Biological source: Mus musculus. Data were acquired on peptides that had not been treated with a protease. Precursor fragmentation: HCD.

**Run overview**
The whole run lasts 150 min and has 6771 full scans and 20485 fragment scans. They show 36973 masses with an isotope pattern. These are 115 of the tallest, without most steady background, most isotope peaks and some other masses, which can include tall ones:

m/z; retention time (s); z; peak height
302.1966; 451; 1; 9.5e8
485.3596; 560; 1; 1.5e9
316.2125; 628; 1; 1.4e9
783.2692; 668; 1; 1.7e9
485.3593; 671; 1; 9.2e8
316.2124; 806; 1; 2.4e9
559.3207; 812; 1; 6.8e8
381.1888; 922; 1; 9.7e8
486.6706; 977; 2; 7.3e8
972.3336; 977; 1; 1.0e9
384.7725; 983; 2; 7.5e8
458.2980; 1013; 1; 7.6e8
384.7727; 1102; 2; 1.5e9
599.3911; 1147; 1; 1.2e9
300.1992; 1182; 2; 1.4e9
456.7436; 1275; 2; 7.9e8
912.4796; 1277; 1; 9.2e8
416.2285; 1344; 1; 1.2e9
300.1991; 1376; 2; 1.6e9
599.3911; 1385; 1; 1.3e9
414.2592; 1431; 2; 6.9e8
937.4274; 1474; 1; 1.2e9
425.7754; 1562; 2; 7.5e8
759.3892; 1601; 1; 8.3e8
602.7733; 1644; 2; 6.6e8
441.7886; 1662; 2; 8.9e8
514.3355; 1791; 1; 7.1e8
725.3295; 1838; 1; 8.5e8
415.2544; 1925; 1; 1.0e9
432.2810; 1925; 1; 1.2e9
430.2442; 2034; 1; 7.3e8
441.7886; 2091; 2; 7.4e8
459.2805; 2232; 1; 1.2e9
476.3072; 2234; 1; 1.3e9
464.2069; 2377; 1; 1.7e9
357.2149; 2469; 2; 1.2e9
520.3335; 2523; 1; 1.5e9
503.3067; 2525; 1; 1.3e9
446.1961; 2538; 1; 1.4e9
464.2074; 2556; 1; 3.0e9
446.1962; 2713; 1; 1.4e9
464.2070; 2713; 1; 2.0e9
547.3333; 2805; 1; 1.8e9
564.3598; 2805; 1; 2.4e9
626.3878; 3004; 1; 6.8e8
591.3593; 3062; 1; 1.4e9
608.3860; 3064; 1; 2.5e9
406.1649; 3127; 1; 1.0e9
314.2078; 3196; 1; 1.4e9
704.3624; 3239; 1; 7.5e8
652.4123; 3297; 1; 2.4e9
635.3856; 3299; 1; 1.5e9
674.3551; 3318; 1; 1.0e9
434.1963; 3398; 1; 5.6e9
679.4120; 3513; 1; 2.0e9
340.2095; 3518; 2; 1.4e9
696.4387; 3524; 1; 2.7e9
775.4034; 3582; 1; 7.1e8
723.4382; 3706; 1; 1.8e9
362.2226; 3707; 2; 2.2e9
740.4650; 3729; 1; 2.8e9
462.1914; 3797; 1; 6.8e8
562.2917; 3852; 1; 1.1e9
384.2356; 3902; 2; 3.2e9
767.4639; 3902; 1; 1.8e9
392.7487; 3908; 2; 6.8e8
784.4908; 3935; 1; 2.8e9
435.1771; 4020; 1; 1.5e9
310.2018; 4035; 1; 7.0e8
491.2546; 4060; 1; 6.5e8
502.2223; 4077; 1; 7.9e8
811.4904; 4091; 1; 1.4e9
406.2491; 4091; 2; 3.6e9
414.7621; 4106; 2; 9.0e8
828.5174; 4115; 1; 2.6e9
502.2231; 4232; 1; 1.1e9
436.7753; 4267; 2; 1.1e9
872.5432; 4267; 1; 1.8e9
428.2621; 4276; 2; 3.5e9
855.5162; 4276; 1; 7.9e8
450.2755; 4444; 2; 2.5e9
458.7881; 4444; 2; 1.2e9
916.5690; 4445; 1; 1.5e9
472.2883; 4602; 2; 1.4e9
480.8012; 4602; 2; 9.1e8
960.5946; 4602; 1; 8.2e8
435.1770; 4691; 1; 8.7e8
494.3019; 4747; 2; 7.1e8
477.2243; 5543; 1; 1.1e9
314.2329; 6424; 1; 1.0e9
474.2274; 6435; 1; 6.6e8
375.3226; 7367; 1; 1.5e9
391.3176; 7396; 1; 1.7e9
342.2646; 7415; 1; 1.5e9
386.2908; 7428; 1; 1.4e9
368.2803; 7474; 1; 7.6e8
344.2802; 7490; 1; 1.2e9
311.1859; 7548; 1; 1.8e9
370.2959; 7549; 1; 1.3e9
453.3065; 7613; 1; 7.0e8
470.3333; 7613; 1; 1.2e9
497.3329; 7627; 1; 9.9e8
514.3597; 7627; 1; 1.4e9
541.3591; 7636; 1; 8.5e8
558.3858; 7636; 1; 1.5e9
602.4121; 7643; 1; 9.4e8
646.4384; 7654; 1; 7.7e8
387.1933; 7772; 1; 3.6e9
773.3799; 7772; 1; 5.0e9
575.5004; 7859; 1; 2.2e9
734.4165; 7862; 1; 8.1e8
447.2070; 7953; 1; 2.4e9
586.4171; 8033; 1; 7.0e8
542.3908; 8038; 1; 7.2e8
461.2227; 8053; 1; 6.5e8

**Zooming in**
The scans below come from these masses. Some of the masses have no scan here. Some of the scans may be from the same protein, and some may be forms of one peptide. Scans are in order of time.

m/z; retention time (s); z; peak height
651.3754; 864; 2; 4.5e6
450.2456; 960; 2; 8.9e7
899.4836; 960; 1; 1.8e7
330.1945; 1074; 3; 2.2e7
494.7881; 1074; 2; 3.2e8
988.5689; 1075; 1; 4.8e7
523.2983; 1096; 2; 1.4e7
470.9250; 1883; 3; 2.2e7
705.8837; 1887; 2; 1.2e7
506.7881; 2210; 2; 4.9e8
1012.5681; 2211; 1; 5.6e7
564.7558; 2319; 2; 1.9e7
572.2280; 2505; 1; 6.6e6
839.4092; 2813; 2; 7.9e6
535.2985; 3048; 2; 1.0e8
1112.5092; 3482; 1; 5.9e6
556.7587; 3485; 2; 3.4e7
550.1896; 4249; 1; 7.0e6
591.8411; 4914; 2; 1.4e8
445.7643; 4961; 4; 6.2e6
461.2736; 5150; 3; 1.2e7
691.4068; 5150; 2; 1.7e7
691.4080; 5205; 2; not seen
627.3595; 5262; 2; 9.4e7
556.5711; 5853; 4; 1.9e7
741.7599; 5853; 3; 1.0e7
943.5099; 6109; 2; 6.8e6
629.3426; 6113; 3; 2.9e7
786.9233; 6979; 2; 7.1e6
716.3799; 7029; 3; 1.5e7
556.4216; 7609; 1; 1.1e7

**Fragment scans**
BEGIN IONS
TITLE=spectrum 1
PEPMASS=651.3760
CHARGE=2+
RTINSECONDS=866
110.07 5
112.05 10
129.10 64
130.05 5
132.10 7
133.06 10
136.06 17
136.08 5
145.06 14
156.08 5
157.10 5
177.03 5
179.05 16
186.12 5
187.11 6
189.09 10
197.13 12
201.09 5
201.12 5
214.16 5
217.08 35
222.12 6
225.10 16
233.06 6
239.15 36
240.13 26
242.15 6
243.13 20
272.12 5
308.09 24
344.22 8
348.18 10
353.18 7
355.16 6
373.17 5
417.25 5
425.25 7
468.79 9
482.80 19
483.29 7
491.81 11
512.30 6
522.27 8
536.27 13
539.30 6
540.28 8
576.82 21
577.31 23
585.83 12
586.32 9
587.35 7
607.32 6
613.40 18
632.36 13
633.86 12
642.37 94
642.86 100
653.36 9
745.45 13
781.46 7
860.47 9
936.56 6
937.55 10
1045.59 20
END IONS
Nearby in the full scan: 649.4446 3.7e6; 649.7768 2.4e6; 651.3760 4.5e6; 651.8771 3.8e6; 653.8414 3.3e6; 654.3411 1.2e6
Explained peaks: 132.10 [y1], 348.18 [y3], 632.36 [y6], 745.45 [y7], 860.47 [y8], 1045.59 [y10], 587.35 [y11(2+)], 585.83 [b11(2+)], 243.13 [y2-H2O], 239.15 [b2-H2O], 240.13 [b2-NH3], 425.25 [b4-NH3], 539.30 [b5-H2O], 540.28 [b5-NH3], 653.36 [b6-NH3], 781.46 [b7-NH3], 936.56 [b9-H2O], 937.55 [b9-NH3], 468.79 [b9-H2O(2+)], 512.30 [b10-H2O(2+)], 576.82 [b11-H2O(2+)], 577.31 [b11-NH3(2+)], 642.37 [prec-H2O(2+)], 642.86 [prec-NH3(2+)], 129.10 [int. GV-CO], 157.10 [int. GV], 186.12 [int. KG], 187.11 [int. VS], 189.09 [int. SE-CO], 217.08 [int. SE], 373.17 [int. GVSE]
Candidate peptides:
- QKGKDIKGVSEI, 99%
Source protein: Fatty acid-binding protein, liver (Fabp1, P12710)

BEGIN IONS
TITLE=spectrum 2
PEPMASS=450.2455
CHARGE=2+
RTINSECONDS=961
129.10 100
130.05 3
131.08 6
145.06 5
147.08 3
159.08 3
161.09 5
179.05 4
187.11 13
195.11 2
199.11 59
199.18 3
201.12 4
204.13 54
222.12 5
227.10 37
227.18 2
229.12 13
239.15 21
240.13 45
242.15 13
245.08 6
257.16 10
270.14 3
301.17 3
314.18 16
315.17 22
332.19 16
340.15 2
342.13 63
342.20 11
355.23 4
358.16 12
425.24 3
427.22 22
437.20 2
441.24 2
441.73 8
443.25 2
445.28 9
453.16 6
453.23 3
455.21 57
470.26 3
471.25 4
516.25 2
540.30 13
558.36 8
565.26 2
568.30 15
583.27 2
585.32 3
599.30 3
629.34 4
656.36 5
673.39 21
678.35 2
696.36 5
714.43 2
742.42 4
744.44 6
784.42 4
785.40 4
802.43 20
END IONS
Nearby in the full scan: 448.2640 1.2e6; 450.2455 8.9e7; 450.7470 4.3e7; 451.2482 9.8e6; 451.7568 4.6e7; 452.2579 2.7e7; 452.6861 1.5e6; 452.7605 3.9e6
Explained peaks: 204.13 [y2], 332.19 [y3], 445.28 [y4], 558.36 [y5], 673.39 [y6], 802.43 [y7], 227.10 [b2], 342.13 [b3], 455.21 [b4], 568.30 [b5], 696.36 [b6], 187.11 [y2-NH3], 314.18 [y3-H2O], 315.17 [y3-NH3], 656.36 [y6-NH3], 784.42 [y7-H2O], 785.40 [y7-NH3], 437.20 [b4-H2O], 678.35 [b6-H2O], 199.11 [a2], 427.22 [a4], 540.30 [a5], 441.24 [prec-H2O(2+)], 441.73 [prec-NH3(2+)], 199.18 [int. LI-CO], 201.12 [int. DL-CO], 227.18 [int. LI], 229.12 [int. DL], 242.15 [int. IQ], 245.08 [int. ED], 257.16 [int. QK], 340.15 [int. EDL-H2O], 342.20 [int. DLI], 355.23 [int. LIQ], 358.16 [int. EDL], 470.26 [int. DLIQ], 471.25 [int. EDLI]
Candidate peptides:
- PEDLIQKG, 99%
Source protein: Fatty acid-binding protein, liver (Fabp1, P12710)

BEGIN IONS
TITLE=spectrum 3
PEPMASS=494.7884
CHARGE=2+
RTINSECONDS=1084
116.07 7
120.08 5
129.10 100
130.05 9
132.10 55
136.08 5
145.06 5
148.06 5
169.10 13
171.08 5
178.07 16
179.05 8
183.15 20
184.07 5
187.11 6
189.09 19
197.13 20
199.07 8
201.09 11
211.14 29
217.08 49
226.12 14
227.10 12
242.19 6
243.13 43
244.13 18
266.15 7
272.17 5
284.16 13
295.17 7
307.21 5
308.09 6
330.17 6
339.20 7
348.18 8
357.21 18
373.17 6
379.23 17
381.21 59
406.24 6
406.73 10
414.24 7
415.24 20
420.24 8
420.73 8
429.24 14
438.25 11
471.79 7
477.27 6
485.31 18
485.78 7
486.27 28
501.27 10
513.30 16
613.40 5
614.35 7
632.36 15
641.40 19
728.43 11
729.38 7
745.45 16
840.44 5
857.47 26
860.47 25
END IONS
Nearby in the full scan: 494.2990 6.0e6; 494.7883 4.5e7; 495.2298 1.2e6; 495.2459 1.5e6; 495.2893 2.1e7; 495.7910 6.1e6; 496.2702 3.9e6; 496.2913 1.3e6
Compared with scan 1, the neutral mass is about 313.18 Da lighter. The peaks in common include that scan's y1, y3, y6, y7 and y8. Shifted by that mass, divided by the ion's charge: scan 1's b11(2+) to 429.24 (b8(2+) here).
Explained peaks: 132.10 [y1], 348.18 [y3], 632.36 [y6], 745.45 [y7], 860.47 [y8], 244.13 [b2], 357.21 [b3], 485.31 [b4], 641.40 [b6], 728.43 [b7], 857.47 [b8], 429.24 [b8(2+)], 243.13 [y2-H2O], 330.17 [y3-H2O], 614.35 [y6-H2O], 226.12 [b2-H2O], 227.10 [b2-NH3], 339.20 [b3-H2O], 840.44 [b8-NH3], 420.24 [b8-H2O(2+)], 420.73 [b8-NH3(2+)], 613.40 [a6], 485.78 [prec-H2O(2+)], 486.27 [prec-NH3(2+)], 169.10 [int. VS-H2O], 187.11 [int. VS], 189.09 [int. SE-CO], 199.07 [int. SE-H2O], 217.08 [int. SE], 242.19 [int. IK], 373.17 [int. GVSE], 414.24 [int. DIKG]
Candidate peptides:
- KDIKGVSEI, 99%
Source protein: Fatty acid-binding protein, liver (Fabp1, P12710)

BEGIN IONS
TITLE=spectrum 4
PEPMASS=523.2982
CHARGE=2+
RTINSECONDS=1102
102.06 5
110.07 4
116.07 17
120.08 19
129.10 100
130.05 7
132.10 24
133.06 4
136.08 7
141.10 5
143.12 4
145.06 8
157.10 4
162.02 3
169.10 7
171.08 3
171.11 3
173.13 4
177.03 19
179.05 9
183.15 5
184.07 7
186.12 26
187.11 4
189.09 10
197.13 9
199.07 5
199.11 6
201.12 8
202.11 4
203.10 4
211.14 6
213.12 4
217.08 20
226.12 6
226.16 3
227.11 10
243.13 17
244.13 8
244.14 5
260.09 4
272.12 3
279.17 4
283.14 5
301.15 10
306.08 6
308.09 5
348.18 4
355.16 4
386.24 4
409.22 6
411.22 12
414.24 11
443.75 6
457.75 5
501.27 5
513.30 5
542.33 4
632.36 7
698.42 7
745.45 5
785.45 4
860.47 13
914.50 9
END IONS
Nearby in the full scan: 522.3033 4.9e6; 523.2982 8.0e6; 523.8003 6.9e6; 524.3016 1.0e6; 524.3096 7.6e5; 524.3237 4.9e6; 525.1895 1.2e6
Compared with scan 3, the neutral mass is about 57.02 Da heavier. The peaks in common include that scan's y1, y3, y6, y7 and y8. Shifted by that mass: scan 3's b2 to 301.15 (b3 here), b3 to 414.24 (b4 here), b4 to 542.33 (b5 here), b6 to 698.42 (b7 here), b7 to 785.45 (b8 here).
Explained peaks: 132.10 [y1], 348.18 [y3], 632.36 [y6], 745.45 [y7], 860.47 [y8], 186.12 [b2], 301.15 [b3], 414.24 [b4], 542.33 [b5], 698.42 [b7], 785.45 [b8], 914.50 [b9], 457.75 [b9(2+)], 243.13 [y2-H2O], 169.10 [b2-NH3], 283.14 [b3-H2O], 386.24 [a4], 226.12 [int. GVS-H2O], 244.13 [int. GVS], 102.06 [immonium E]
Candidate peptides:
- GKDIKGVSEI, 99%
Source protein: Fatty acid-binding protein, liver (Fabp1, P12710)

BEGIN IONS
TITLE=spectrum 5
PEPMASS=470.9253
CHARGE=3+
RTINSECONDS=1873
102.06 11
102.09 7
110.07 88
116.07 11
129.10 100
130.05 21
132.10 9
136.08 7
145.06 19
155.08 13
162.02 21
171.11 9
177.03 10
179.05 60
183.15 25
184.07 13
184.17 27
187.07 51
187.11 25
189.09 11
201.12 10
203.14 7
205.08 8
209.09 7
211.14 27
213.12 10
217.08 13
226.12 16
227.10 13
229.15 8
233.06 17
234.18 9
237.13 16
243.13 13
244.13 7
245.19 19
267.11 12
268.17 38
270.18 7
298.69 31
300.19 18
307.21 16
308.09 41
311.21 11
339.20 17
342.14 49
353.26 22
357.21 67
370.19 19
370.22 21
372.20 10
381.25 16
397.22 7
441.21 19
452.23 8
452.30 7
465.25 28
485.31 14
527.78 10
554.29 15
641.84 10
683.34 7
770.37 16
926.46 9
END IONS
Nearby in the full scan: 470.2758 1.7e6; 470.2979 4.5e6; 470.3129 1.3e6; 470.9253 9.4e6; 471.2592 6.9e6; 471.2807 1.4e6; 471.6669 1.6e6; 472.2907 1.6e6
Relative to scan 3, this peptide measures about 422.19 Da heavier. Recurring here: that scan's b2, b3 and b4. Shifted by that mass: scan 3's y1 to 554.29 (y5 here), y3 to 770.37 (y7 here).
Explained peaks: 205.08 [y2], 342.14 [y3], 441.21 [y4], 554.29 [y5], 683.34 [y6], 770.37 [y7], 926.46 [y9], 527.78 [y10(2+)], 641.84 [y12(2+)], 244.13 [b2], 357.21 [b3], 485.31 [b4], 187.07 [y2-H2O], 226.12 [b2-H2O], 227.10 [b2-NH3], 339.20 [b3-H2O], 465.25 [prec-NH3(3+)], 102.06 [immonium E], 110.07 [immonium H]
Candidate peptides:
- KDIKGVSEIVHEG, 99%
Source protein: Fatty acid-binding protein, liver (Fabp1, P12710)

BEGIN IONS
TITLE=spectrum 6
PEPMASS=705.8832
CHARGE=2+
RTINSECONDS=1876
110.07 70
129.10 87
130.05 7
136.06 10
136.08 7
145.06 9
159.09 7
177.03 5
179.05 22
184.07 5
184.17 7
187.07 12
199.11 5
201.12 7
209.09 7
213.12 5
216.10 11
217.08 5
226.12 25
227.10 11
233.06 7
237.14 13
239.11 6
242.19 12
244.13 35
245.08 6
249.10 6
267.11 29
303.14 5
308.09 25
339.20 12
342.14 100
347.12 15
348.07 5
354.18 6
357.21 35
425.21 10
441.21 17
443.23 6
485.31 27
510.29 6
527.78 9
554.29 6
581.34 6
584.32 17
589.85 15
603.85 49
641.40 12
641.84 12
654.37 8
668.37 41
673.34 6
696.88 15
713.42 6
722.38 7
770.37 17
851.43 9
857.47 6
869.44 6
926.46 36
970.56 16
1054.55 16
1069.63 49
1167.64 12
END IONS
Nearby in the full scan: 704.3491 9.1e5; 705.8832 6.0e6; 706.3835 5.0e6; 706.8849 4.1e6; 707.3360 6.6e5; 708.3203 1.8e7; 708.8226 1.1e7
Same neutral mass as scan 5, in a different charge state and at about the same time. Recurring here: that scan's b4, y3, y4, y5, y7, y9, y10(2+) and y12(2+).
Explained peaks: 342.14 [y3], 441.21 [y4], 554.29 [y5], 770.37 [y7], 869.44 [y8], 926.46 [y9], 1054.55 [y10], 527.78 [y10(2+)], 1167.64 [y11], 584.32 [y11(2+)], 641.84 [y12(2+)], 244.13 [b2], 357.21 [b3], 485.31 [b4], 641.40 [b6], 857.47 [b8], 970.56 [b9], 1069.63 [b10], 603.85 [b11(2+)], 668.37 [b12(2+)], 187.07 [y2-H2O], 851.43 [y8-H2O], 226.12 [b2-H2O], 227.10 [b2-NH3], 339.20 [b3-H2O], 696.88 [prec-H2O(2+)], 217.08 [int. SE], 237.14 [int. VH], 239.11 [int. HE-CO], 242.19 [int. IK], 249.10 [int. HE-H2O], 267.11 [int. HE], 110.07 [immonium H]
Candidate peptides:
- KDIKGVSEIVHEG, 99%
Source protein: Fatty acid-binding protein, liver (Fabp1, P12710)

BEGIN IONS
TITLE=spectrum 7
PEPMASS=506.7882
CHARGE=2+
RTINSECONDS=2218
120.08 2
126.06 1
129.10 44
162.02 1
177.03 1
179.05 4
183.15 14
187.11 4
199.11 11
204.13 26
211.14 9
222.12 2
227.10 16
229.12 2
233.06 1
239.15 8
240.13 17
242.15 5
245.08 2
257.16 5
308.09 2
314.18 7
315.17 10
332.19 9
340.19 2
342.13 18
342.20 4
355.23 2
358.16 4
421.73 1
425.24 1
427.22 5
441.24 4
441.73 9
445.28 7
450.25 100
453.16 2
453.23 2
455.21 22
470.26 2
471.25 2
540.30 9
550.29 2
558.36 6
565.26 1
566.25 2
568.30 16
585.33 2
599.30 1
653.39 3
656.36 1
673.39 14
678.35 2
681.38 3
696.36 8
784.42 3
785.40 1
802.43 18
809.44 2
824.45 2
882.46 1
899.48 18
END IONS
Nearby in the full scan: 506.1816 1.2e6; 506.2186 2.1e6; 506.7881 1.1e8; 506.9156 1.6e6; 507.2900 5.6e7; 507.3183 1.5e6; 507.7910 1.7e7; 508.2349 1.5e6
Relative to scan 2, the neutral mass is about 113.09 Da heavier. Shared peaks include scan 2's y2, y3, y4, y5, y6 and y7. Shifted by that mass: that scan's b2 to 340.19 (b3 here), b3 to 455.21 (b4 here), b4 to 568.30 (b5 here), b5 to 681.38 (b6 here), b6 to 809.44 (b7 here).
Explained peaks: 204.13 [y2], 332.19 [y3], 445.28 [y4], 558.36 [y5], 673.39 [y6], 802.43 [y7], 899.48 [y8], 450.25 [y8(2+)], 211.14 [b2], 340.19 [b3], 455.21 [b4], 568.30 [b5], 681.38 [b6], 809.44 [b7], 187.11 [y2-NH3], 314.18 [y3-H2O], 315.17 [y3-NH3], 656.36 [y6-NH3], 784.42 [y7-H2O], 785.40 [y7-NH3], 882.46 [y8-NH3], 441.24 [y8-H2O(2+)], 441.73 [y8-NH3(2+)], 550.29 [b5-H2O], 183.15 [a2], 427.22 [a4], 540.30 [a5], 653.39 [a6], 199.11 [int. PE-CO], 227.10 [int. PE], 229.12 [int. DL], 242.15 [int. IQ], 245.08 [int. ED], 257.16 [int. QK], 342.13 [int. PED], 342.20 [int. DLI], 355.23 [int. LIQ], 358.16 [int. EDL], 470.26 [int. DLIQ], 471.25 [int. EDLI], 696.36 [int. PEDLIQ]
Candidate peptides:
- LPEDLIQKG, 99%
Source protein: Fatty acid-binding protein, liver (Fabp1, P12710)

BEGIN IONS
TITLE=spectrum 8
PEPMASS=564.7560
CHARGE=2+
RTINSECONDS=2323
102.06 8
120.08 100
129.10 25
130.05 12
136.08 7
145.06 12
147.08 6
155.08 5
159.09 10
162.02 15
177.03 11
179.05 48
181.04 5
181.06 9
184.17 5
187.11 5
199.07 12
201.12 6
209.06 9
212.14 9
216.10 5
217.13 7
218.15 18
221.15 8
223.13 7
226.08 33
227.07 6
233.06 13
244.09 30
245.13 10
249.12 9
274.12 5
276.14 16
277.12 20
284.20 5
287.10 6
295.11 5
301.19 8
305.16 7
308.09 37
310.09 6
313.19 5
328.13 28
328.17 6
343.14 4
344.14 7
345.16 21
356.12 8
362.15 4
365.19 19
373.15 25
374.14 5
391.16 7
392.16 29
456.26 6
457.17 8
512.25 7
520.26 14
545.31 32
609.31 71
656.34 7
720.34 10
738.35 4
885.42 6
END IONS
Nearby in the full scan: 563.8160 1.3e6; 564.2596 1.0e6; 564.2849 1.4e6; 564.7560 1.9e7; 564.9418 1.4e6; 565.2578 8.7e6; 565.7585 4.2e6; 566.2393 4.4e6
Explained peaks: 218.15 [y2], 365.19 [y3], 512.25 [y4], 609.31 [y5], 305.16 [y5(2+)], 738.35 [y6], 885.42 [y7], 244.09 [b2], 391.16 [b3], 201.12 [y2-NH3], 301.19 [y3-CH4SO], 545.31 [y5-CH4SO], 720.34 [y6-H2O], 226.08 [b2-H2O], 227.07 [b2-NH3], 373.15 [b3-H2O], 374.14 [b3-NH3], 102.06 [a1], 216.10 [a2], 217.13 [int. PF-CO], 245.13 [int. PF], 249.12 [int. FE-CO], 276.14 [int. M[Oxidation]K], 277.12 [int. FE], 295.11 [int. FM[Oxidation]], 392.16 [int. PFM[Oxidation]], 520.26 [int. PFM[Oxidation]K], 120.08 [immonium F]
Candidate peptides:
- ENFEPFM[Oxidation]KA, 99%
Source protein: Fatty acid-binding protein, liver (Fabp1, P12710)

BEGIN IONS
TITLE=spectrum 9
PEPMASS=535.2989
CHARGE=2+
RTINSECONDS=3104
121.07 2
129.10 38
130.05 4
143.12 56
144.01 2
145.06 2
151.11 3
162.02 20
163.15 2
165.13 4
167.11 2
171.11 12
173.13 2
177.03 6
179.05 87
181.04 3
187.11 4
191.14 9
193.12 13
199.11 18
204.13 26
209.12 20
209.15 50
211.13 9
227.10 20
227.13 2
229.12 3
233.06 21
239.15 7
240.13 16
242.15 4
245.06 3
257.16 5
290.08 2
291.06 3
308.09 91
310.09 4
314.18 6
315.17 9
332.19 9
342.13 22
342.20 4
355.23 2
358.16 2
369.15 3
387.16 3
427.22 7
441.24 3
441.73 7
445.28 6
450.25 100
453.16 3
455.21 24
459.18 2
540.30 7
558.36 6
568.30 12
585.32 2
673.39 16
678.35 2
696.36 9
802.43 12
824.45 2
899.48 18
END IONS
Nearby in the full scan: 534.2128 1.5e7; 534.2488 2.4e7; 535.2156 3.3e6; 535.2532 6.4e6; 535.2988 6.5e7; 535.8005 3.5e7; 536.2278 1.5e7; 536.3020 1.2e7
Against scan 7, this peptide measures about 57.02 Da heavier. Recurring here: scan 7's y2, y3, y4, y5, y6, y7, y8 and y8(2+).
Explained peaks: 204.13 [y2], 332.19 [y3], 445.28 [y4], 558.36 [y5], 673.39 [y6], 802.43 [y7], 899.48 [y8], 450.25 [y8(2+)], 171.11 [b2], 187.11 [y2-NH3], 314.18 [y3-H2O], 315.17 [y3-NH3], 441.24 [y8-H2O(2+)], 441.73 [y8-NH3(2+)], 143.12 [a2], 342.13 [int. PED], 342.20 [int. DLI], 355.23 [int. LIQ], 358.16 [int. EDL], 455.21 [int. LPED], 568.30 [int. PEDLI], 696.36 [int. PEDLIQ]
Candidate peptides:
- GLPEDLIQKG, 99%
Source protein: Fatty acid-binding protein, liver (Fabp1, P12710)

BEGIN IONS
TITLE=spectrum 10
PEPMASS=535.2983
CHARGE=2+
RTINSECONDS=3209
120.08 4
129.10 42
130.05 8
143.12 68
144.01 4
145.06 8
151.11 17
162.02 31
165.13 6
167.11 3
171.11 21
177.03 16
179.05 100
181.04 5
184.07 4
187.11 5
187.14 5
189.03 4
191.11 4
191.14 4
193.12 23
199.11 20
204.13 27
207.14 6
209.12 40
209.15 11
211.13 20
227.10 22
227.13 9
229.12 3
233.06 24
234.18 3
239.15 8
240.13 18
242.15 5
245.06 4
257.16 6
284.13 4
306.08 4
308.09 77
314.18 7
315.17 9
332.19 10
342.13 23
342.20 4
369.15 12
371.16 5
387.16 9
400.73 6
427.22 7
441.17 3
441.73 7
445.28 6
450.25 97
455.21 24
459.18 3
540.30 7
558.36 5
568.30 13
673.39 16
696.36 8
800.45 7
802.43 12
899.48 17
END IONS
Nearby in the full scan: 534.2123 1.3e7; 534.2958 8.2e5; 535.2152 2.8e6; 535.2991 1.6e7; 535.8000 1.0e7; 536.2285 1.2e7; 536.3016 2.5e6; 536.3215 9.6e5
Same precursor as scan 9, but 2 min later. Recurring here: scan 9's y2, y3, y4, y5, y6, y7, y8 and y8(2+).
Explained peaks: 204.13 [y2], 332.19 [y3], 445.28 [y4], 558.36 [y5], 673.39 [y6], 802.43 [y7], 899.48 [y8], 450.25 [y8(2+)], 171.11 [b2], 187.11 [y2-NH3], 314.18 [y3-H2O], 315.17 [y3-NH3], 441.73 [y8-NH3(2+)], 143.12 [a2], 342.13 [int. PED], 342.20 [int. DLI], 455.21 [int. LPED], 568.30 [int. PEDLI], 696.36 [int. PEDLIQ]
Candidate peptides:
- GLPEDLIQKG, 99%
Source protein: Fatty acid-binding protein, liver (Fabp1, P12710)

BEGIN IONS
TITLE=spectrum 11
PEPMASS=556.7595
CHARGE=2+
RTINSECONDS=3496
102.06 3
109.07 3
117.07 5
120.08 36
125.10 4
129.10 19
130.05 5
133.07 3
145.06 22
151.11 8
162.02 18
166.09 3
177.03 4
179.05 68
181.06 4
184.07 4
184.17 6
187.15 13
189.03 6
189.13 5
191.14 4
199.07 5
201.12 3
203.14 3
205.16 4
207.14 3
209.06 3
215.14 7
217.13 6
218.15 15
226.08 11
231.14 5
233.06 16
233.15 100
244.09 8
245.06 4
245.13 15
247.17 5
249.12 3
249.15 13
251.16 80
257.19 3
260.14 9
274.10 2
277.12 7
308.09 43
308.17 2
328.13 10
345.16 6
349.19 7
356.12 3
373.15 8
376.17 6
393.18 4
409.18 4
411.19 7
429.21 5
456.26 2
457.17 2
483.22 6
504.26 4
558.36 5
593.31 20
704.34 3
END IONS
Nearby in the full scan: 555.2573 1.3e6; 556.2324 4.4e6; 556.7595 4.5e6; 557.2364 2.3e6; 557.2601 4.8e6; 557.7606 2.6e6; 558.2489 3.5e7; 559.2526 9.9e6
Relative to scan 8, this peptide measures about 15.99 Da lighter. Shared peaks include scan 8's b2 and y2. Moved by the same mass: scan 8's y3 to 349.19, y5 to 593.31.
Explained peaks: 218.15 [y2], 349.19 [y3], 593.31 [y5], 244.09 [b2], 201.12 [y2-NH3], 704.34 [y6-H2O], 226.08 [b2-H2O], 373.15 [b3-H2O], 102.06 [a1], 120.08 [immonium F]
Candidate peptides:
- ENFEPFMKA, 99%
Source protein: Fatty acid-binding protein, liver (Fabp1, P12710)

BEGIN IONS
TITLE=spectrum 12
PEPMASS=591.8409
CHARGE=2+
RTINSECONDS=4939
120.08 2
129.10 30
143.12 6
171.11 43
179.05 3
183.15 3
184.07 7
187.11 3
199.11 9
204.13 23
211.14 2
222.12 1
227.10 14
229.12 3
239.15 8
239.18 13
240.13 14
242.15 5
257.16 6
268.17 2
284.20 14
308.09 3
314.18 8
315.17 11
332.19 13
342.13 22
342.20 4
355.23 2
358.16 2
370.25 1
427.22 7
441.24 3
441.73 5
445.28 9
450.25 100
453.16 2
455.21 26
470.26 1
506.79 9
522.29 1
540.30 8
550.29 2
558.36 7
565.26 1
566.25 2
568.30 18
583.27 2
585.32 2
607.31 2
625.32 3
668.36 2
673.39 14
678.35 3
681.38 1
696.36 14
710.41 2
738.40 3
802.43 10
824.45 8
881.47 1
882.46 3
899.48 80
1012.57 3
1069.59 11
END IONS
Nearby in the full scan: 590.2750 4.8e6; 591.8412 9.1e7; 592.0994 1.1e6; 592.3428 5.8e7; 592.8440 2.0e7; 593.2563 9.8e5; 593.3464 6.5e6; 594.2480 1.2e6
Compared with scan 9, this peptide measures about 113.08 Da heavier. Recurring here: scan 9's y2, y3, y4, y5, y6, y7, y8 and y8(2+). Moved by the same mass: that scan's b2 to 284.20 (b3 here).
Explained peaks: 204.13 [y2], 332.19 [y3], 445.28 [y4], 558.36 [y5], 673.39 [y6], 802.43 [y7], 899.48 [y8], 450.25 [y8(2+)], 1012.57 [y9], 506.79 [y9(2+)], 1069.59 [y10], 171.11 [b2], 284.20 [b3], 625.32 [b6], 738.40 [b7], 187.11 [y2-NH3], 314.18 [y3-H2O], 315.17 [y3-NH3], 881.47 [y8-H2O], 882.46 [y8-NH3], 441.24 [y8-H2O(2+)], 441.73 [y8-NH3(2+)], 607.31 [b6-H2O], 143.12 [a2], 710.41 [a7], 183.15 [int. LP-CO], 199.11 [int. PE-CO], 211.14 [int. LP], 227.10 [int. PE], 229.12 [int. DL], 242.15 [int. IQ], 257.16 [int. QK], 268.17 [int. GLP], 342.13 [int. PED], 342.20 [int. DLI], 355.23 [int. LIQ], 358.16 [int. EDL], 370.25 [int. IQK], 455.21 [int. LPED], 470.26 [int. DLIQ], 568.30 [int. PEDLI], 696.36 [int. PEDLIQ]
Candidate peptides:
- IGLPEDLIQKG, 99%
Source protein: Fatty acid-binding protein, liver (Fabp1, P12710)

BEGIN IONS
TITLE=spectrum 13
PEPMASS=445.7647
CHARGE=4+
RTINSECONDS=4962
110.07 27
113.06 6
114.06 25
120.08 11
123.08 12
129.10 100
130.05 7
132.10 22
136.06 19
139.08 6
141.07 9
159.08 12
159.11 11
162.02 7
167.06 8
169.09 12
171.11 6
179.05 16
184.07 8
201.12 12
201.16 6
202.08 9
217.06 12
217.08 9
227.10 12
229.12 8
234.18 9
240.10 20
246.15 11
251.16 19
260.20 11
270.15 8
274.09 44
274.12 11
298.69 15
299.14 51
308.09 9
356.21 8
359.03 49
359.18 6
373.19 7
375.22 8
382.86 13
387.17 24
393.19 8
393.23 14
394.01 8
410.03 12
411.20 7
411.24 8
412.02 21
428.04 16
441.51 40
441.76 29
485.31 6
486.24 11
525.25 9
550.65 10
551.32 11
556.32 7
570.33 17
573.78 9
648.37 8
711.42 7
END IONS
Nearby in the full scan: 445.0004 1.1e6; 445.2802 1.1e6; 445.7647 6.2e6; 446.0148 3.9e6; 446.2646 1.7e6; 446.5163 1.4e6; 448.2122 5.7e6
Explained peaks: 132.10 [y1], 260.20 [y2], 711.42 [y6], 356.21 [y6(2+)], 570.33 [y10(2+)], 648.37 [y12(2+)], 551.32 [y15(3+)], 485.31 [b4], 227.10 [b2-NH3], 114.06 [b2-NH3(2+)], 441.51 [prec-NH3(4+)], 110.07 [immonium H], 441.76 [prec-NH3(4+) M+1]
Candidate peptides:
- KDIKGVSEIVHEGKKI, 90%
Source protein: Fatty acid-binding protein, liver (Fabp1, P12710)

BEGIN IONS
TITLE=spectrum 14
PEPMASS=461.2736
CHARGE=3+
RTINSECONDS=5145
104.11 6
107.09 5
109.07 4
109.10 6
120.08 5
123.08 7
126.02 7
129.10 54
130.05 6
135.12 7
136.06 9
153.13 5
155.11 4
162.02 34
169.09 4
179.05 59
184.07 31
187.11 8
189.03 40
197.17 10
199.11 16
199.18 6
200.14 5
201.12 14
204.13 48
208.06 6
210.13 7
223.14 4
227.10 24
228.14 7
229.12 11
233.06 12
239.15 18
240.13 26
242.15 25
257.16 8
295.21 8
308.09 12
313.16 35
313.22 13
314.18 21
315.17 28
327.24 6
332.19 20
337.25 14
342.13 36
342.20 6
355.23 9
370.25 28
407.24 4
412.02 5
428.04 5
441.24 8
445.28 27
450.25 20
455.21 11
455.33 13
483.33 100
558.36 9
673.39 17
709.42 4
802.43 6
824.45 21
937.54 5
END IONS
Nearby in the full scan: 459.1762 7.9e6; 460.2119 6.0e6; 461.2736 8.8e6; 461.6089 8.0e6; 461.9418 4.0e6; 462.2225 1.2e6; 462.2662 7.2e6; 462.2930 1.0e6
Compared with scan 12, this peptide measures about 199.13 Da heavier. Recurring here: that scan's y2, y3, y4, y5, y6, y7 and y8(2+). Moved by the same mass: scan 12's b2 to 370.25 (b4 here), b3 to 483.33 (b5 here), b6 to 824.45 (b8 here), b7 to 937.54 (b9 here).
Explained peaks: 204.13 [y2], 332.19 [y3], 445.28 [y4], 223.14 [y4(2+)], 558.36 [y5], 673.39 [y6], 802.43 [y7], 450.25 [y8(2+)], 200.14 [b2], 313.22 [b3], 370.25 [b4], 483.33 [b5], 709.42 [b7], 824.45 [b8], 937.54 [b9], 187.11 [y2-NH3], 314.18 [y3-H2O], 315.17 [y3-NH3], 441.24 [y8-H2O(2+)], 295.21 [b3-H2O], 455.33 [a5], 242.15 [int. AIG], 342.13 [int. PED], 342.20 [int. DLI], 355.23 [int. LIQ], 455.21 [int. LPED]
Candidate peptides:
- KAIGLPEDLIQKG, 99%
Source protein: Fatty acid-binding protein, liver (Fabp1, P12710)

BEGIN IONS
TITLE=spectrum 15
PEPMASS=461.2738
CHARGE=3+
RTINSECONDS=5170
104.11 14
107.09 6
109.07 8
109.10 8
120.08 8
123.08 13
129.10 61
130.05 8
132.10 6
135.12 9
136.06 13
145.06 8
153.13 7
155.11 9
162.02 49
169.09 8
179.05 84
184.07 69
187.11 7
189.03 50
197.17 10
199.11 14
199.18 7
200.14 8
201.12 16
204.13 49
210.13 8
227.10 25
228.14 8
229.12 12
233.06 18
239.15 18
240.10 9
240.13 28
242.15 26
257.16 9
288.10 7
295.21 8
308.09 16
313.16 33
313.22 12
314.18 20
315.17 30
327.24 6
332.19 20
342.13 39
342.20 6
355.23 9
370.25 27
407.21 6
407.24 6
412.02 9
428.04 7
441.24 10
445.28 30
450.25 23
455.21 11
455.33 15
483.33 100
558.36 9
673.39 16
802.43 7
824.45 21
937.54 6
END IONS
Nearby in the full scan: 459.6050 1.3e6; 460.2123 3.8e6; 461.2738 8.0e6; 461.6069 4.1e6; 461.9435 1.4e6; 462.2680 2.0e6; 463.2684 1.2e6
The same precursor as scan 14 and at about the same time. Shared peaks include that scan's b9, y2, y3, y4, y5, y6, y7 and y8(2+).
Explained peaks: 204.13 [y2], 332.19 [y3], 445.28 [y4], 558.36 [y5], 673.39 [y6], 802.43 [y7], 450.25 [y8(2+)], 200.14 [b2], 313.22 [b3], 370.25 [b4], 483.33 [b5], 824.45 [b8], 937.54 [b9], 187.11 [y2-NH3], 314.18 [y3-H2O], 315.17 [y3-NH3], 441.24 [y8-H2O(2+)], 295.21 [b3-H2O], 455.33 [a5], 242.15 [int. AIG], 342.13 [int. PED], 342.20 [int. DLI], 355.23 [int. LIQ], 455.21 [int. LPED]
Candidate peptides:
- KAIGLPEDLIQKG, 99%
Source protein: Fatty acid-binding protein, liver (Fabp1, P12710)

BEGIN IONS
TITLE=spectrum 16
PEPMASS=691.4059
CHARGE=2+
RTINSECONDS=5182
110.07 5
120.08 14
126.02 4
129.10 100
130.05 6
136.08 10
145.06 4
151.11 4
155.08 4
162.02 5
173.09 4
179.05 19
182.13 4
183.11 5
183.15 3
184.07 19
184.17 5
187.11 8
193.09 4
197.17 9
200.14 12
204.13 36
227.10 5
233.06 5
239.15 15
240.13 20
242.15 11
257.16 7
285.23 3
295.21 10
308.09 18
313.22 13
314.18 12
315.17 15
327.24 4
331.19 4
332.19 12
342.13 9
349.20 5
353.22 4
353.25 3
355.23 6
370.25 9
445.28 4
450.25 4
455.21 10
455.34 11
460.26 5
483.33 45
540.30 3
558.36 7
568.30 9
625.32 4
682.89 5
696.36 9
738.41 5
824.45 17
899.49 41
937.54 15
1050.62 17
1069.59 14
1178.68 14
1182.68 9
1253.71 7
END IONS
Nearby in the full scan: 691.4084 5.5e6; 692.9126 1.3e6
The same neutral mass as scan 14, at another charge. Recurring here: that scan's b5, b8, b9, y2, y3, y4, y5 and y8(2+).
Explained peaks: 204.13 [y2], 332.19 [y3], 445.28 [y4], 558.36 [y5], 899.49 [y8], 450.25 [y8(2+)], 1069.59 [y10], 1182.68 [y11], 1253.71 [y12], 200.14 [b2], 313.22 [b3], 370.25 [b4], 483.33 [b5], 824.45 [b8], 937.54 [b9], 1050.62 [b10], 1178.68 [b11], 187.11 [y2-NH3], 314.18 [y3-H2O], 315.17 [y3-NH3], 182.13 [b2-H2O], 183.11 [b2-NH3], 295.21 [b3-H2O], 353.22 [b4-NH3], 285.23 [a3], 455.34 [a5], 682.89 [prec-NH3(2+)], 227.10 [int. PE], 242.15 [int. IQ], 257.16 [int. QK], 342.13 [int. PED], 355.23 [int. LIQ], 455.21 [int. LPED], 568.30 [int. PEDLI], 696.36 [int. PEDLIQ]
Candidate peptides:
- KAIGLPEDLIQKG, 99%
Source protein: Fatty acid-binding protein, liver (Fabp1, P12710)

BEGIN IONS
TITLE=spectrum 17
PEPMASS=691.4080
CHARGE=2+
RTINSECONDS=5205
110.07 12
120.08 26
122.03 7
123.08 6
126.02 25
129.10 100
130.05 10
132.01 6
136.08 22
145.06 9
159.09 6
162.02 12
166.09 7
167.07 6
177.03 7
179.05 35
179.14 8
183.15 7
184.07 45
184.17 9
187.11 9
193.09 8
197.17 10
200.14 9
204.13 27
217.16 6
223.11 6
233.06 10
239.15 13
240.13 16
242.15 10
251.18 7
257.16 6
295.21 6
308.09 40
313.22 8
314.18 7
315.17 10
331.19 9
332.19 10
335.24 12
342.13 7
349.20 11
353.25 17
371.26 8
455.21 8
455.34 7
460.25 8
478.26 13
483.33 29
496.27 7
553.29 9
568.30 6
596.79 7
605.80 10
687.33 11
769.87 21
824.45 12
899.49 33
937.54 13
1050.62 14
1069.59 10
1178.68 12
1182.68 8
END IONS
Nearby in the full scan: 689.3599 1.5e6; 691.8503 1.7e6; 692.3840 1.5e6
The same neutral mass as scan 15, in a different charge state. Recurring here: that scan's b2, b3, b5, b8, b9, y2 and y3.
Explained peaks: 204.13 [y2], 332.19 [y3], 899.49 [y8], 1069.59 [y10], 1182.68 [y11], 200.14 [b2], 313.22 [b3], 483.33 [b5], 824.45 [b8], 937.54 [b9], 1050.62 [b10], 1178.68 [b11], 187.11 [y2-NH3], 314.18 [y3-H2O], 315.17 [y3-NH3], 295.21 [b3-H2O], 455.34 [a5], 242.15 [int. AIG], 342.13 [int. PED], 455.21 [int. LPED], 568.30 [int. PEDLI]
Candidate peptides:
- KAIGLPEDLIQKG, 99%
Source protein: Fatty acid-binding protein, liver (Fabp1, P12710)

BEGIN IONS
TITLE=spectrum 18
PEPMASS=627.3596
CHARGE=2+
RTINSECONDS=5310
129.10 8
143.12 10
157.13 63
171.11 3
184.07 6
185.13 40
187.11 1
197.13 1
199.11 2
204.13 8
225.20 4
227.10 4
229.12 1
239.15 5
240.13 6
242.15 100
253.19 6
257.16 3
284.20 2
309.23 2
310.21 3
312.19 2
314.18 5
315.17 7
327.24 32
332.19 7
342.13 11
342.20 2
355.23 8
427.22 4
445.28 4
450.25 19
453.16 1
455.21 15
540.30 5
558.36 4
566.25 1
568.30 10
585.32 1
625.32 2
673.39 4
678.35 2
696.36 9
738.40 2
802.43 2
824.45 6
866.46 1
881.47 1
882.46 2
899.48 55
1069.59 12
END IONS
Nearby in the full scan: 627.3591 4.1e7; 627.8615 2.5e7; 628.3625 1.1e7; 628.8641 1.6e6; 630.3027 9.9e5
Compared with scan 12, this peptide measures about 71.04 Da heavier. Recurring here: scan 12's y3, y4, y5, y6, y7, y8, y8(2+) and y10. Shifted by that mass: that scan's b2 to 242.15 (b3 here), b3 to 355.23 (b4 here), b6 to 696.36 (b7 here).
Explained peaks: 204.13 [y2], 332.19 [y3], 445.28 [y4], 558.36 [y5], 673.39 [y6], 802.43 [y7], 899.48 [y8], 450.25 [y8(2+)], 1069.59 [y10], 185.13 [b2], 242.15 [b3], 355.23 [b4], 696.36 [b7], 187.11 [y2-NH3], 314.18 [y3-H2O], 315.17 [y3-NH3], 881.47 [y8-H2O], 882.46 [y8-NH3], 678.35 [b7-H2O], 157.13 [a2], 327.24 [a4], 143.12 [int. IG-CO], 171.11 [int. IG], 199.11 [int. PE-CO], 227.10 [int. PE], 229.12 [int. DL], 257.16 [int. QK], 284.20 [int. IGL], 342.13 [int. PED], 342.20 [int. DLI], 455.21 [int. LPED], 568.30 [int. PEDLI]
Candidate peptides:
- AIGLPEDLIQKG, 99%
Source protein: Fatty acid-binding protein, liver (Fabp1, P12710)

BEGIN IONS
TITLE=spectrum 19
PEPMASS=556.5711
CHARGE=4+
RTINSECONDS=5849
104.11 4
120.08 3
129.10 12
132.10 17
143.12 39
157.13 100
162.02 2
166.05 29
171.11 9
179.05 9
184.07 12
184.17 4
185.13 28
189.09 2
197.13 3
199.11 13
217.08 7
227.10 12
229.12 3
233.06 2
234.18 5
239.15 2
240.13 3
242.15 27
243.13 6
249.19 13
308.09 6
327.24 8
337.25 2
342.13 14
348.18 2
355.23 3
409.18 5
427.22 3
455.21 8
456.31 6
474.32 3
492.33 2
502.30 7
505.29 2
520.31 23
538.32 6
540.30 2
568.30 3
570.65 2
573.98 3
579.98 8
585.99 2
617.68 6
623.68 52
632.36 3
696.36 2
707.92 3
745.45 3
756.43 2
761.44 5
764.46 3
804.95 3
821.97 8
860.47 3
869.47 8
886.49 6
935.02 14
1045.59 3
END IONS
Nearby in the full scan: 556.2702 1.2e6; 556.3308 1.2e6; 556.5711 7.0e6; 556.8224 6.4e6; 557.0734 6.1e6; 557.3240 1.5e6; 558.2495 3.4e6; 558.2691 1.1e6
Against scan 1, this peptide measures about 921.52 Da heavier. Shared peaks include scan 1's y1, y3, y6, y7, y8 and y10.
Explained peaks: 132.10 [y1], 348.18 [y3], 632.36 [y6], 745.45 [y7], 860.47 [y8], 1045.59 [y10], 707.92 [y13(2+)], 764.46 [y14(2+)], 821.97 [y15(2+)], 886.49 [y16(2+)], 935.02 [y17(2+)], 623.68 [y17(3+)], 185.13 [b2], 242.15 [b3], 355.23 [b4], 696.36 [b7], 243.13 [y2-H2O], 157.13 [a2], 327.24 [a4], 143.12 [int. IG-CO], 171.11 [int. IG], 189.09 [int. SE-CO], 199.11 [int. PE-CO], 217.08 [int. SE], 227.10 [int. PE], 229.12 [int. DL], 342.13 [int. PED], 455.21 [int. LPED], 568.30 [int. PEDLI]
Candidate peptides:
- AIGLPEDLIQKGKDIKGVSEI, 99%
Source protein: Fatty acid-binding protein, liver (Fabp1, P12710)

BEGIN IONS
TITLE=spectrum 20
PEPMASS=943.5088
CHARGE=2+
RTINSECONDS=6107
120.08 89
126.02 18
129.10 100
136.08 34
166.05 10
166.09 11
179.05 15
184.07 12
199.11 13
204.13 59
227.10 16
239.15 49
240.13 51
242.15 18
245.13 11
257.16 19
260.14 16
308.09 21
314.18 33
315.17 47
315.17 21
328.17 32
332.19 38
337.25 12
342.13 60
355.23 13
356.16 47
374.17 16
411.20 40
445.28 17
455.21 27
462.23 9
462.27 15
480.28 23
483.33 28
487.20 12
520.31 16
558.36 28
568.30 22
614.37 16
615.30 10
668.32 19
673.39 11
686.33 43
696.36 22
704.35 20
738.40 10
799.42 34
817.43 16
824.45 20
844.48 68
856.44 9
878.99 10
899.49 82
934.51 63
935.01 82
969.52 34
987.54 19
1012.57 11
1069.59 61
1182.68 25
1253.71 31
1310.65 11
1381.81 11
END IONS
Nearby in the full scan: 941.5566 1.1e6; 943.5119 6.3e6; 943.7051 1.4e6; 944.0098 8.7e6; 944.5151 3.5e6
Compared with scan 17, this peptide measures about 504.20 Da heavier. Shared peaks include scan 17's y2, y3, y8, y10 and y11. Shifted by that mass: that scan's b2 to 704.35 (b6 here), b3 to 817.43 (b7 here), b5 to 987.54 (b9 here).
Explained peaks: 204.13 [y2], 332.19 [y3], 445.28 [y4], 558.36 [y5], 673.39 [y6], 899.49 [y8], 1012.57 [y9], 1069.59 [y10], 1182.68 [y11], 1253.71 [y12], 1381.81 [y13], 878.99 [y16(2+)], 227.10 [b2], 374.17 [b3], 704.35 [b6], 817.43 [b7], 987.54 [b9], 314.18 [y3-H2O], 315.17 [y3-NH3], 356.16 [b3-H2O], 487.20 [b4-H2O], 615.30 [b5-H2O], 686.33 [b6-H2O], 799.42 [b7-H2O], 856.44 [b8-H2O], 969.52 [b9-H2O], 1310.65 [b12-H2O], 199.11 [a2], 934.51 [prec-H2O(2+)], 242.15 [int. IQ], 245.13 [int. PF], 257.16 [int. QK], 260.14 [int. MK], 342.13 [int. PED], 355.23 [int. LIQ], 455.21 [int. LPED], 483.33 [int. LIQK], 568.30 [int. PEDLI], 696.36 [int. PEDLIQ], 120.08 [immonium F], 935.01 [prec-H2O(2+) M+1]
Candidate peptides:
- EPFMKAIGLPEDLIQKG, 99%
Source protein: Fatty acid-binding protein, liver (Fabp1, P12710)

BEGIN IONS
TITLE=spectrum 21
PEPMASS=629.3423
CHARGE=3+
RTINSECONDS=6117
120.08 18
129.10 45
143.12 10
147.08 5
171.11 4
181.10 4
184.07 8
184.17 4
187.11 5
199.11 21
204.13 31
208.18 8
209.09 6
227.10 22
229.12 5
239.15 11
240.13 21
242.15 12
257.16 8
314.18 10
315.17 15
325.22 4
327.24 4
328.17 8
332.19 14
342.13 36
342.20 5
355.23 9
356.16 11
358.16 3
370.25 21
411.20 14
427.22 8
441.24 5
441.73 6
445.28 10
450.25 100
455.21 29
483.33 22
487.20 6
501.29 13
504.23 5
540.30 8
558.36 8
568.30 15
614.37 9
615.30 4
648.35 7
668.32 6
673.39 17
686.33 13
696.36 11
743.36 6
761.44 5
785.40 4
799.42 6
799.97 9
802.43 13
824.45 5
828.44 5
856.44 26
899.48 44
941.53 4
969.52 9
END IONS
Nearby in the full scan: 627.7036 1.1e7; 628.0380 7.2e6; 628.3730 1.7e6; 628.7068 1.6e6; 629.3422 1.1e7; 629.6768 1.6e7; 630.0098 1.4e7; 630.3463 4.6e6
The same neutral mass as scan 20, at another charge and at about the same time. Recurring here: that scan's b2, y2, y3, y4, y5, y6 and y8.
Explained peaks: 204.13 [y2], 332.19 [y3], 445.28 [y4], 558.36 [y5], 673.39 [y6], 802.43 [y7], 899.48 [y8], 450.25 [y8(2+)], 227.10 [b2], 187.11 [y2-NH3], 314.18 [y3-H2O], 315.17 [y3-NH3], 785.40 [y7-NH3], 441.24 [y8-H2O(2+)], 441.73 [y8-NH3(2+)], 209.09 [b2-H2O], 356.16 [b3-H2O], 487.20 [b4-H2O], 615.30 [b5-H2O], 686.33 [b6-H2O], 799.42 [b7-H2O], 856.44 [b8-H2O], 969.52 [b9-H2O], 199.11 [a2], 143.12 [int. IG-CO], 171.11 [int. IG], 229.12 [int. DL], 242.15 [int. IQ], 257.16 [int. QK], 342.13 [int. PED], 342.20 [int. DLI], 355.23 [int. LIQ], 358.16 [int. EDL], 370.25 [int. IQK], 455.21 [int. LPED], 483.33 [int. LIQK], 568.30 [int. PEDLI], 696.36 [int. PEDLIQ], 120.08 [immonium F]
Candidate peptides:
- EPFMKAIGLPEDLIQKG, 99%
Source protein: Fatty acid-binding protein, liver (Fabp1, P12710)

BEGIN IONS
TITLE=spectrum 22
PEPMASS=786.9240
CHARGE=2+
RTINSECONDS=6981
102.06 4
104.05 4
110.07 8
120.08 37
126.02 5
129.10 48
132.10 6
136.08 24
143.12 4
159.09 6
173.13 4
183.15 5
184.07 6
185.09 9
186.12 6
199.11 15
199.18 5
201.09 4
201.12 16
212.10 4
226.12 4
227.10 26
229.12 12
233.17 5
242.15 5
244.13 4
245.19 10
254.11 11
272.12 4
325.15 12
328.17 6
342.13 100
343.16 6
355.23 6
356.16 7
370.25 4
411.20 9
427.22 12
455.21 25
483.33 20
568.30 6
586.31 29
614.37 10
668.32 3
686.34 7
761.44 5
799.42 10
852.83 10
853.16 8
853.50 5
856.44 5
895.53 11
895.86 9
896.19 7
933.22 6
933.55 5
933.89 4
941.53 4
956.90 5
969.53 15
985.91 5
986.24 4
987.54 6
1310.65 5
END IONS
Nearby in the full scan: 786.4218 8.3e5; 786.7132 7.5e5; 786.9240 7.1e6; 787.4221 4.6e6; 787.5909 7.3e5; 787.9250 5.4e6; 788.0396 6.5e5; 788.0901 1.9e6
Against scan 20, this peptide measures about 313.17 Da lighter. Recurring here: scan 20's b2 and b9. Shifted by that mass: scan 20's y5 to 245.19 (y2 here), y8 to 586.31 (y5 here).
Explained peaks: 132.10 [y1], 245.19 [y2], 586.31 [y5], 227.10 [b2], 987.54 [b9], 568.30 [y5-H2O], 356.16 [b3-H2O], 686.34 [b6-H2O], 799.42 [b7-H2O], 856.44 [b8-H2O], 969.53 [b9-H2O], 1310.65 [b12-H2O], 102.06 [a1], 199.11 [a2], 242.15 [int. AIG], 342.13 [int. PED], 355.23 [int. AIGL], 370.25 [int. KAIG], 455.21 [int. LPED], 104.05 [immonium M], 120.08 [immonium F]
Candidate peptides:
- EPFMKAIGLPEDLI, 90%
Source protein: Fatty acid-binding protein, liver (Fabp1, P12710)

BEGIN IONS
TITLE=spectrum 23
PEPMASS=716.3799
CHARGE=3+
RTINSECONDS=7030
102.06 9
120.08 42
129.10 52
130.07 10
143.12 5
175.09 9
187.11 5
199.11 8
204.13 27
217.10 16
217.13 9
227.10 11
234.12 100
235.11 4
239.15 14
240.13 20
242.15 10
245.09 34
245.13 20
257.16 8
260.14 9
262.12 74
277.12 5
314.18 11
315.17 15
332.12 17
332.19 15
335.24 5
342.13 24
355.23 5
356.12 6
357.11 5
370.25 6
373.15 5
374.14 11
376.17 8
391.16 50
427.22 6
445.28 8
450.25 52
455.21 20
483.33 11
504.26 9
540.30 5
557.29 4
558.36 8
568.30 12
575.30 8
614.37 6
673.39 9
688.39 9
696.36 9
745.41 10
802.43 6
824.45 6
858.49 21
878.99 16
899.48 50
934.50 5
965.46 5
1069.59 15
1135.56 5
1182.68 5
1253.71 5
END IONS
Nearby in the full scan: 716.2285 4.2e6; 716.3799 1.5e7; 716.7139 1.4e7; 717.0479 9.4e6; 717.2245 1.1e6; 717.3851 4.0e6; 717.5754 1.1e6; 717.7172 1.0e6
Compared with scan 21, this peptide measures about 261.11 Da heavier. The peaks in common include that scan's y2, y3, y4, y5, y6, y7, y8 and y8(2+).
Explained peaks: 204.13 [y2], 332.19 [y3], 445.28 [y4], 558.36 [y5], 673.39 [y6], 802.43 [y7], 899.48 [y8], 450.25 [y8(2+)], 1069.59 [y10], 1182.68 [y11], 1253.71 [y12], 878.99 [y16(2+)], 262.12 [b2], 391.16 [b3], 965.46 [b8], 1135.56 [b10], 187.11 [y2-NH3], 314.18 [y3-H2O], 315.17 [y3-NH3], 934.50 [y17-H2O(2+)], 245.09 [b2-NH3], 373.15 [b3-H2O], 374.14 [b3-NH3], 234.12 [a2], 199.11 [int. EP-CO], 217.13 [int. PF-CO], 227.10 [int. EP], 242.15 [int. IQ], 245.13 [int. PF], 257.16 [int. QK], 260.14 [int. MK], 277.12 [int. FE], 342.13 [int. PED], 355.23 [int. LIQ], 370.25 [int. IQK], 376.17 [int. PFM], 455.21 [int. LPED], 483.33 [int. LIQK], 504.26 [int. PFMK], 568.30 [int. PEDLI], 575.30 [int. PFMKA], 688.39 [int. PFMKAI], 696.36 [int. PEDLIQ], 102.06 [immonium E], 120.08 [immonium F]
Candidate peptides:
- NFEPFMKAIGLPEDLIQKG, 99%
Source protein: Fatty acid-binding protein, liver (Fabp1, P12710)

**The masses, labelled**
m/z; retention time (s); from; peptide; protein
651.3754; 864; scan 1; QKGKDIKGVSEI; Fabp1
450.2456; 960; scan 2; PEDLIQKG; Fabp1
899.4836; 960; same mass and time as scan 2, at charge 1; PEDLIQKG; Fabp1
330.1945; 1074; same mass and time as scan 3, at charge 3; KDIKGVSEI; Fabp1
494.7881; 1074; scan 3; KDIKGVSEI; Fabp1
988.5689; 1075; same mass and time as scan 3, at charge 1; KDIKGVSEI; Fabp1
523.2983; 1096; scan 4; GKDIKGVSEI; Fabp1
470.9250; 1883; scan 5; KDIKGVSEIVHEG; Fabp1
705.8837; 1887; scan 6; KDIKGVSEIVHEG; Fabp1
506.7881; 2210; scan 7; LPEDLIQKG; Fabp1
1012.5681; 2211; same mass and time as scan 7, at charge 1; LPEDLIQKG; Fabp1
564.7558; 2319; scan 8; ENFEPFM[Oxidation]KA; Fabp1
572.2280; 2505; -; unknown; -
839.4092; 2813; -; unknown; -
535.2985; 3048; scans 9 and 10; GLPEDLIQKG; Fabp1
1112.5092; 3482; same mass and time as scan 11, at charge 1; ENFEPFMKA; Fabp1
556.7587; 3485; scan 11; ENFEPFMKA; Fabp1
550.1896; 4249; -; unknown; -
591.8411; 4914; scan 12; IGLPEDLIQKG; Fabp1
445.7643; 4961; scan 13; KDIKGVSEIVHEGKKI; Fabp1
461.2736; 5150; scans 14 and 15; KAIGLPEDLIQKG; Fabp1
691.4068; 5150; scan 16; KAIGLPEDLIQKG; Fabp1
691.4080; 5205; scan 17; KAIGLPEDLIQKG; Fabp1
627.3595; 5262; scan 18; AIGLPEDLIQKG; Fabp1
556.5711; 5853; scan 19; AIGLPEDLIQKGKDIKGVSEI; Fabp1
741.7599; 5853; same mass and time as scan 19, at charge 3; AIGLPEDLIQKGKDIKGVSEI; Fabp1
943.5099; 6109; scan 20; EPFMKAIGLPEDLIQKG; Fabp1
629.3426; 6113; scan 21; EPFMKAIGLPEDLIQKG; Fabp1
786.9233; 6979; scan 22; EPFMKAIGLPEDLI; Fabp1
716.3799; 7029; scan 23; NFEPFMKAIGLPEDLIQKG; Fabp1
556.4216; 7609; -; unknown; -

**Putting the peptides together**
- Scans 1, 2, 3, 4, 5, 6, 7, 8, 9, 10, 11, 12, 13, 14, 15, 16, 17, 18, 19, 20, 21, 22 and 23: 16 peptides of Fatty acid-binding protein, liver (Fabp1, P12710). These scans cover residues 13-48 of its 127 residues.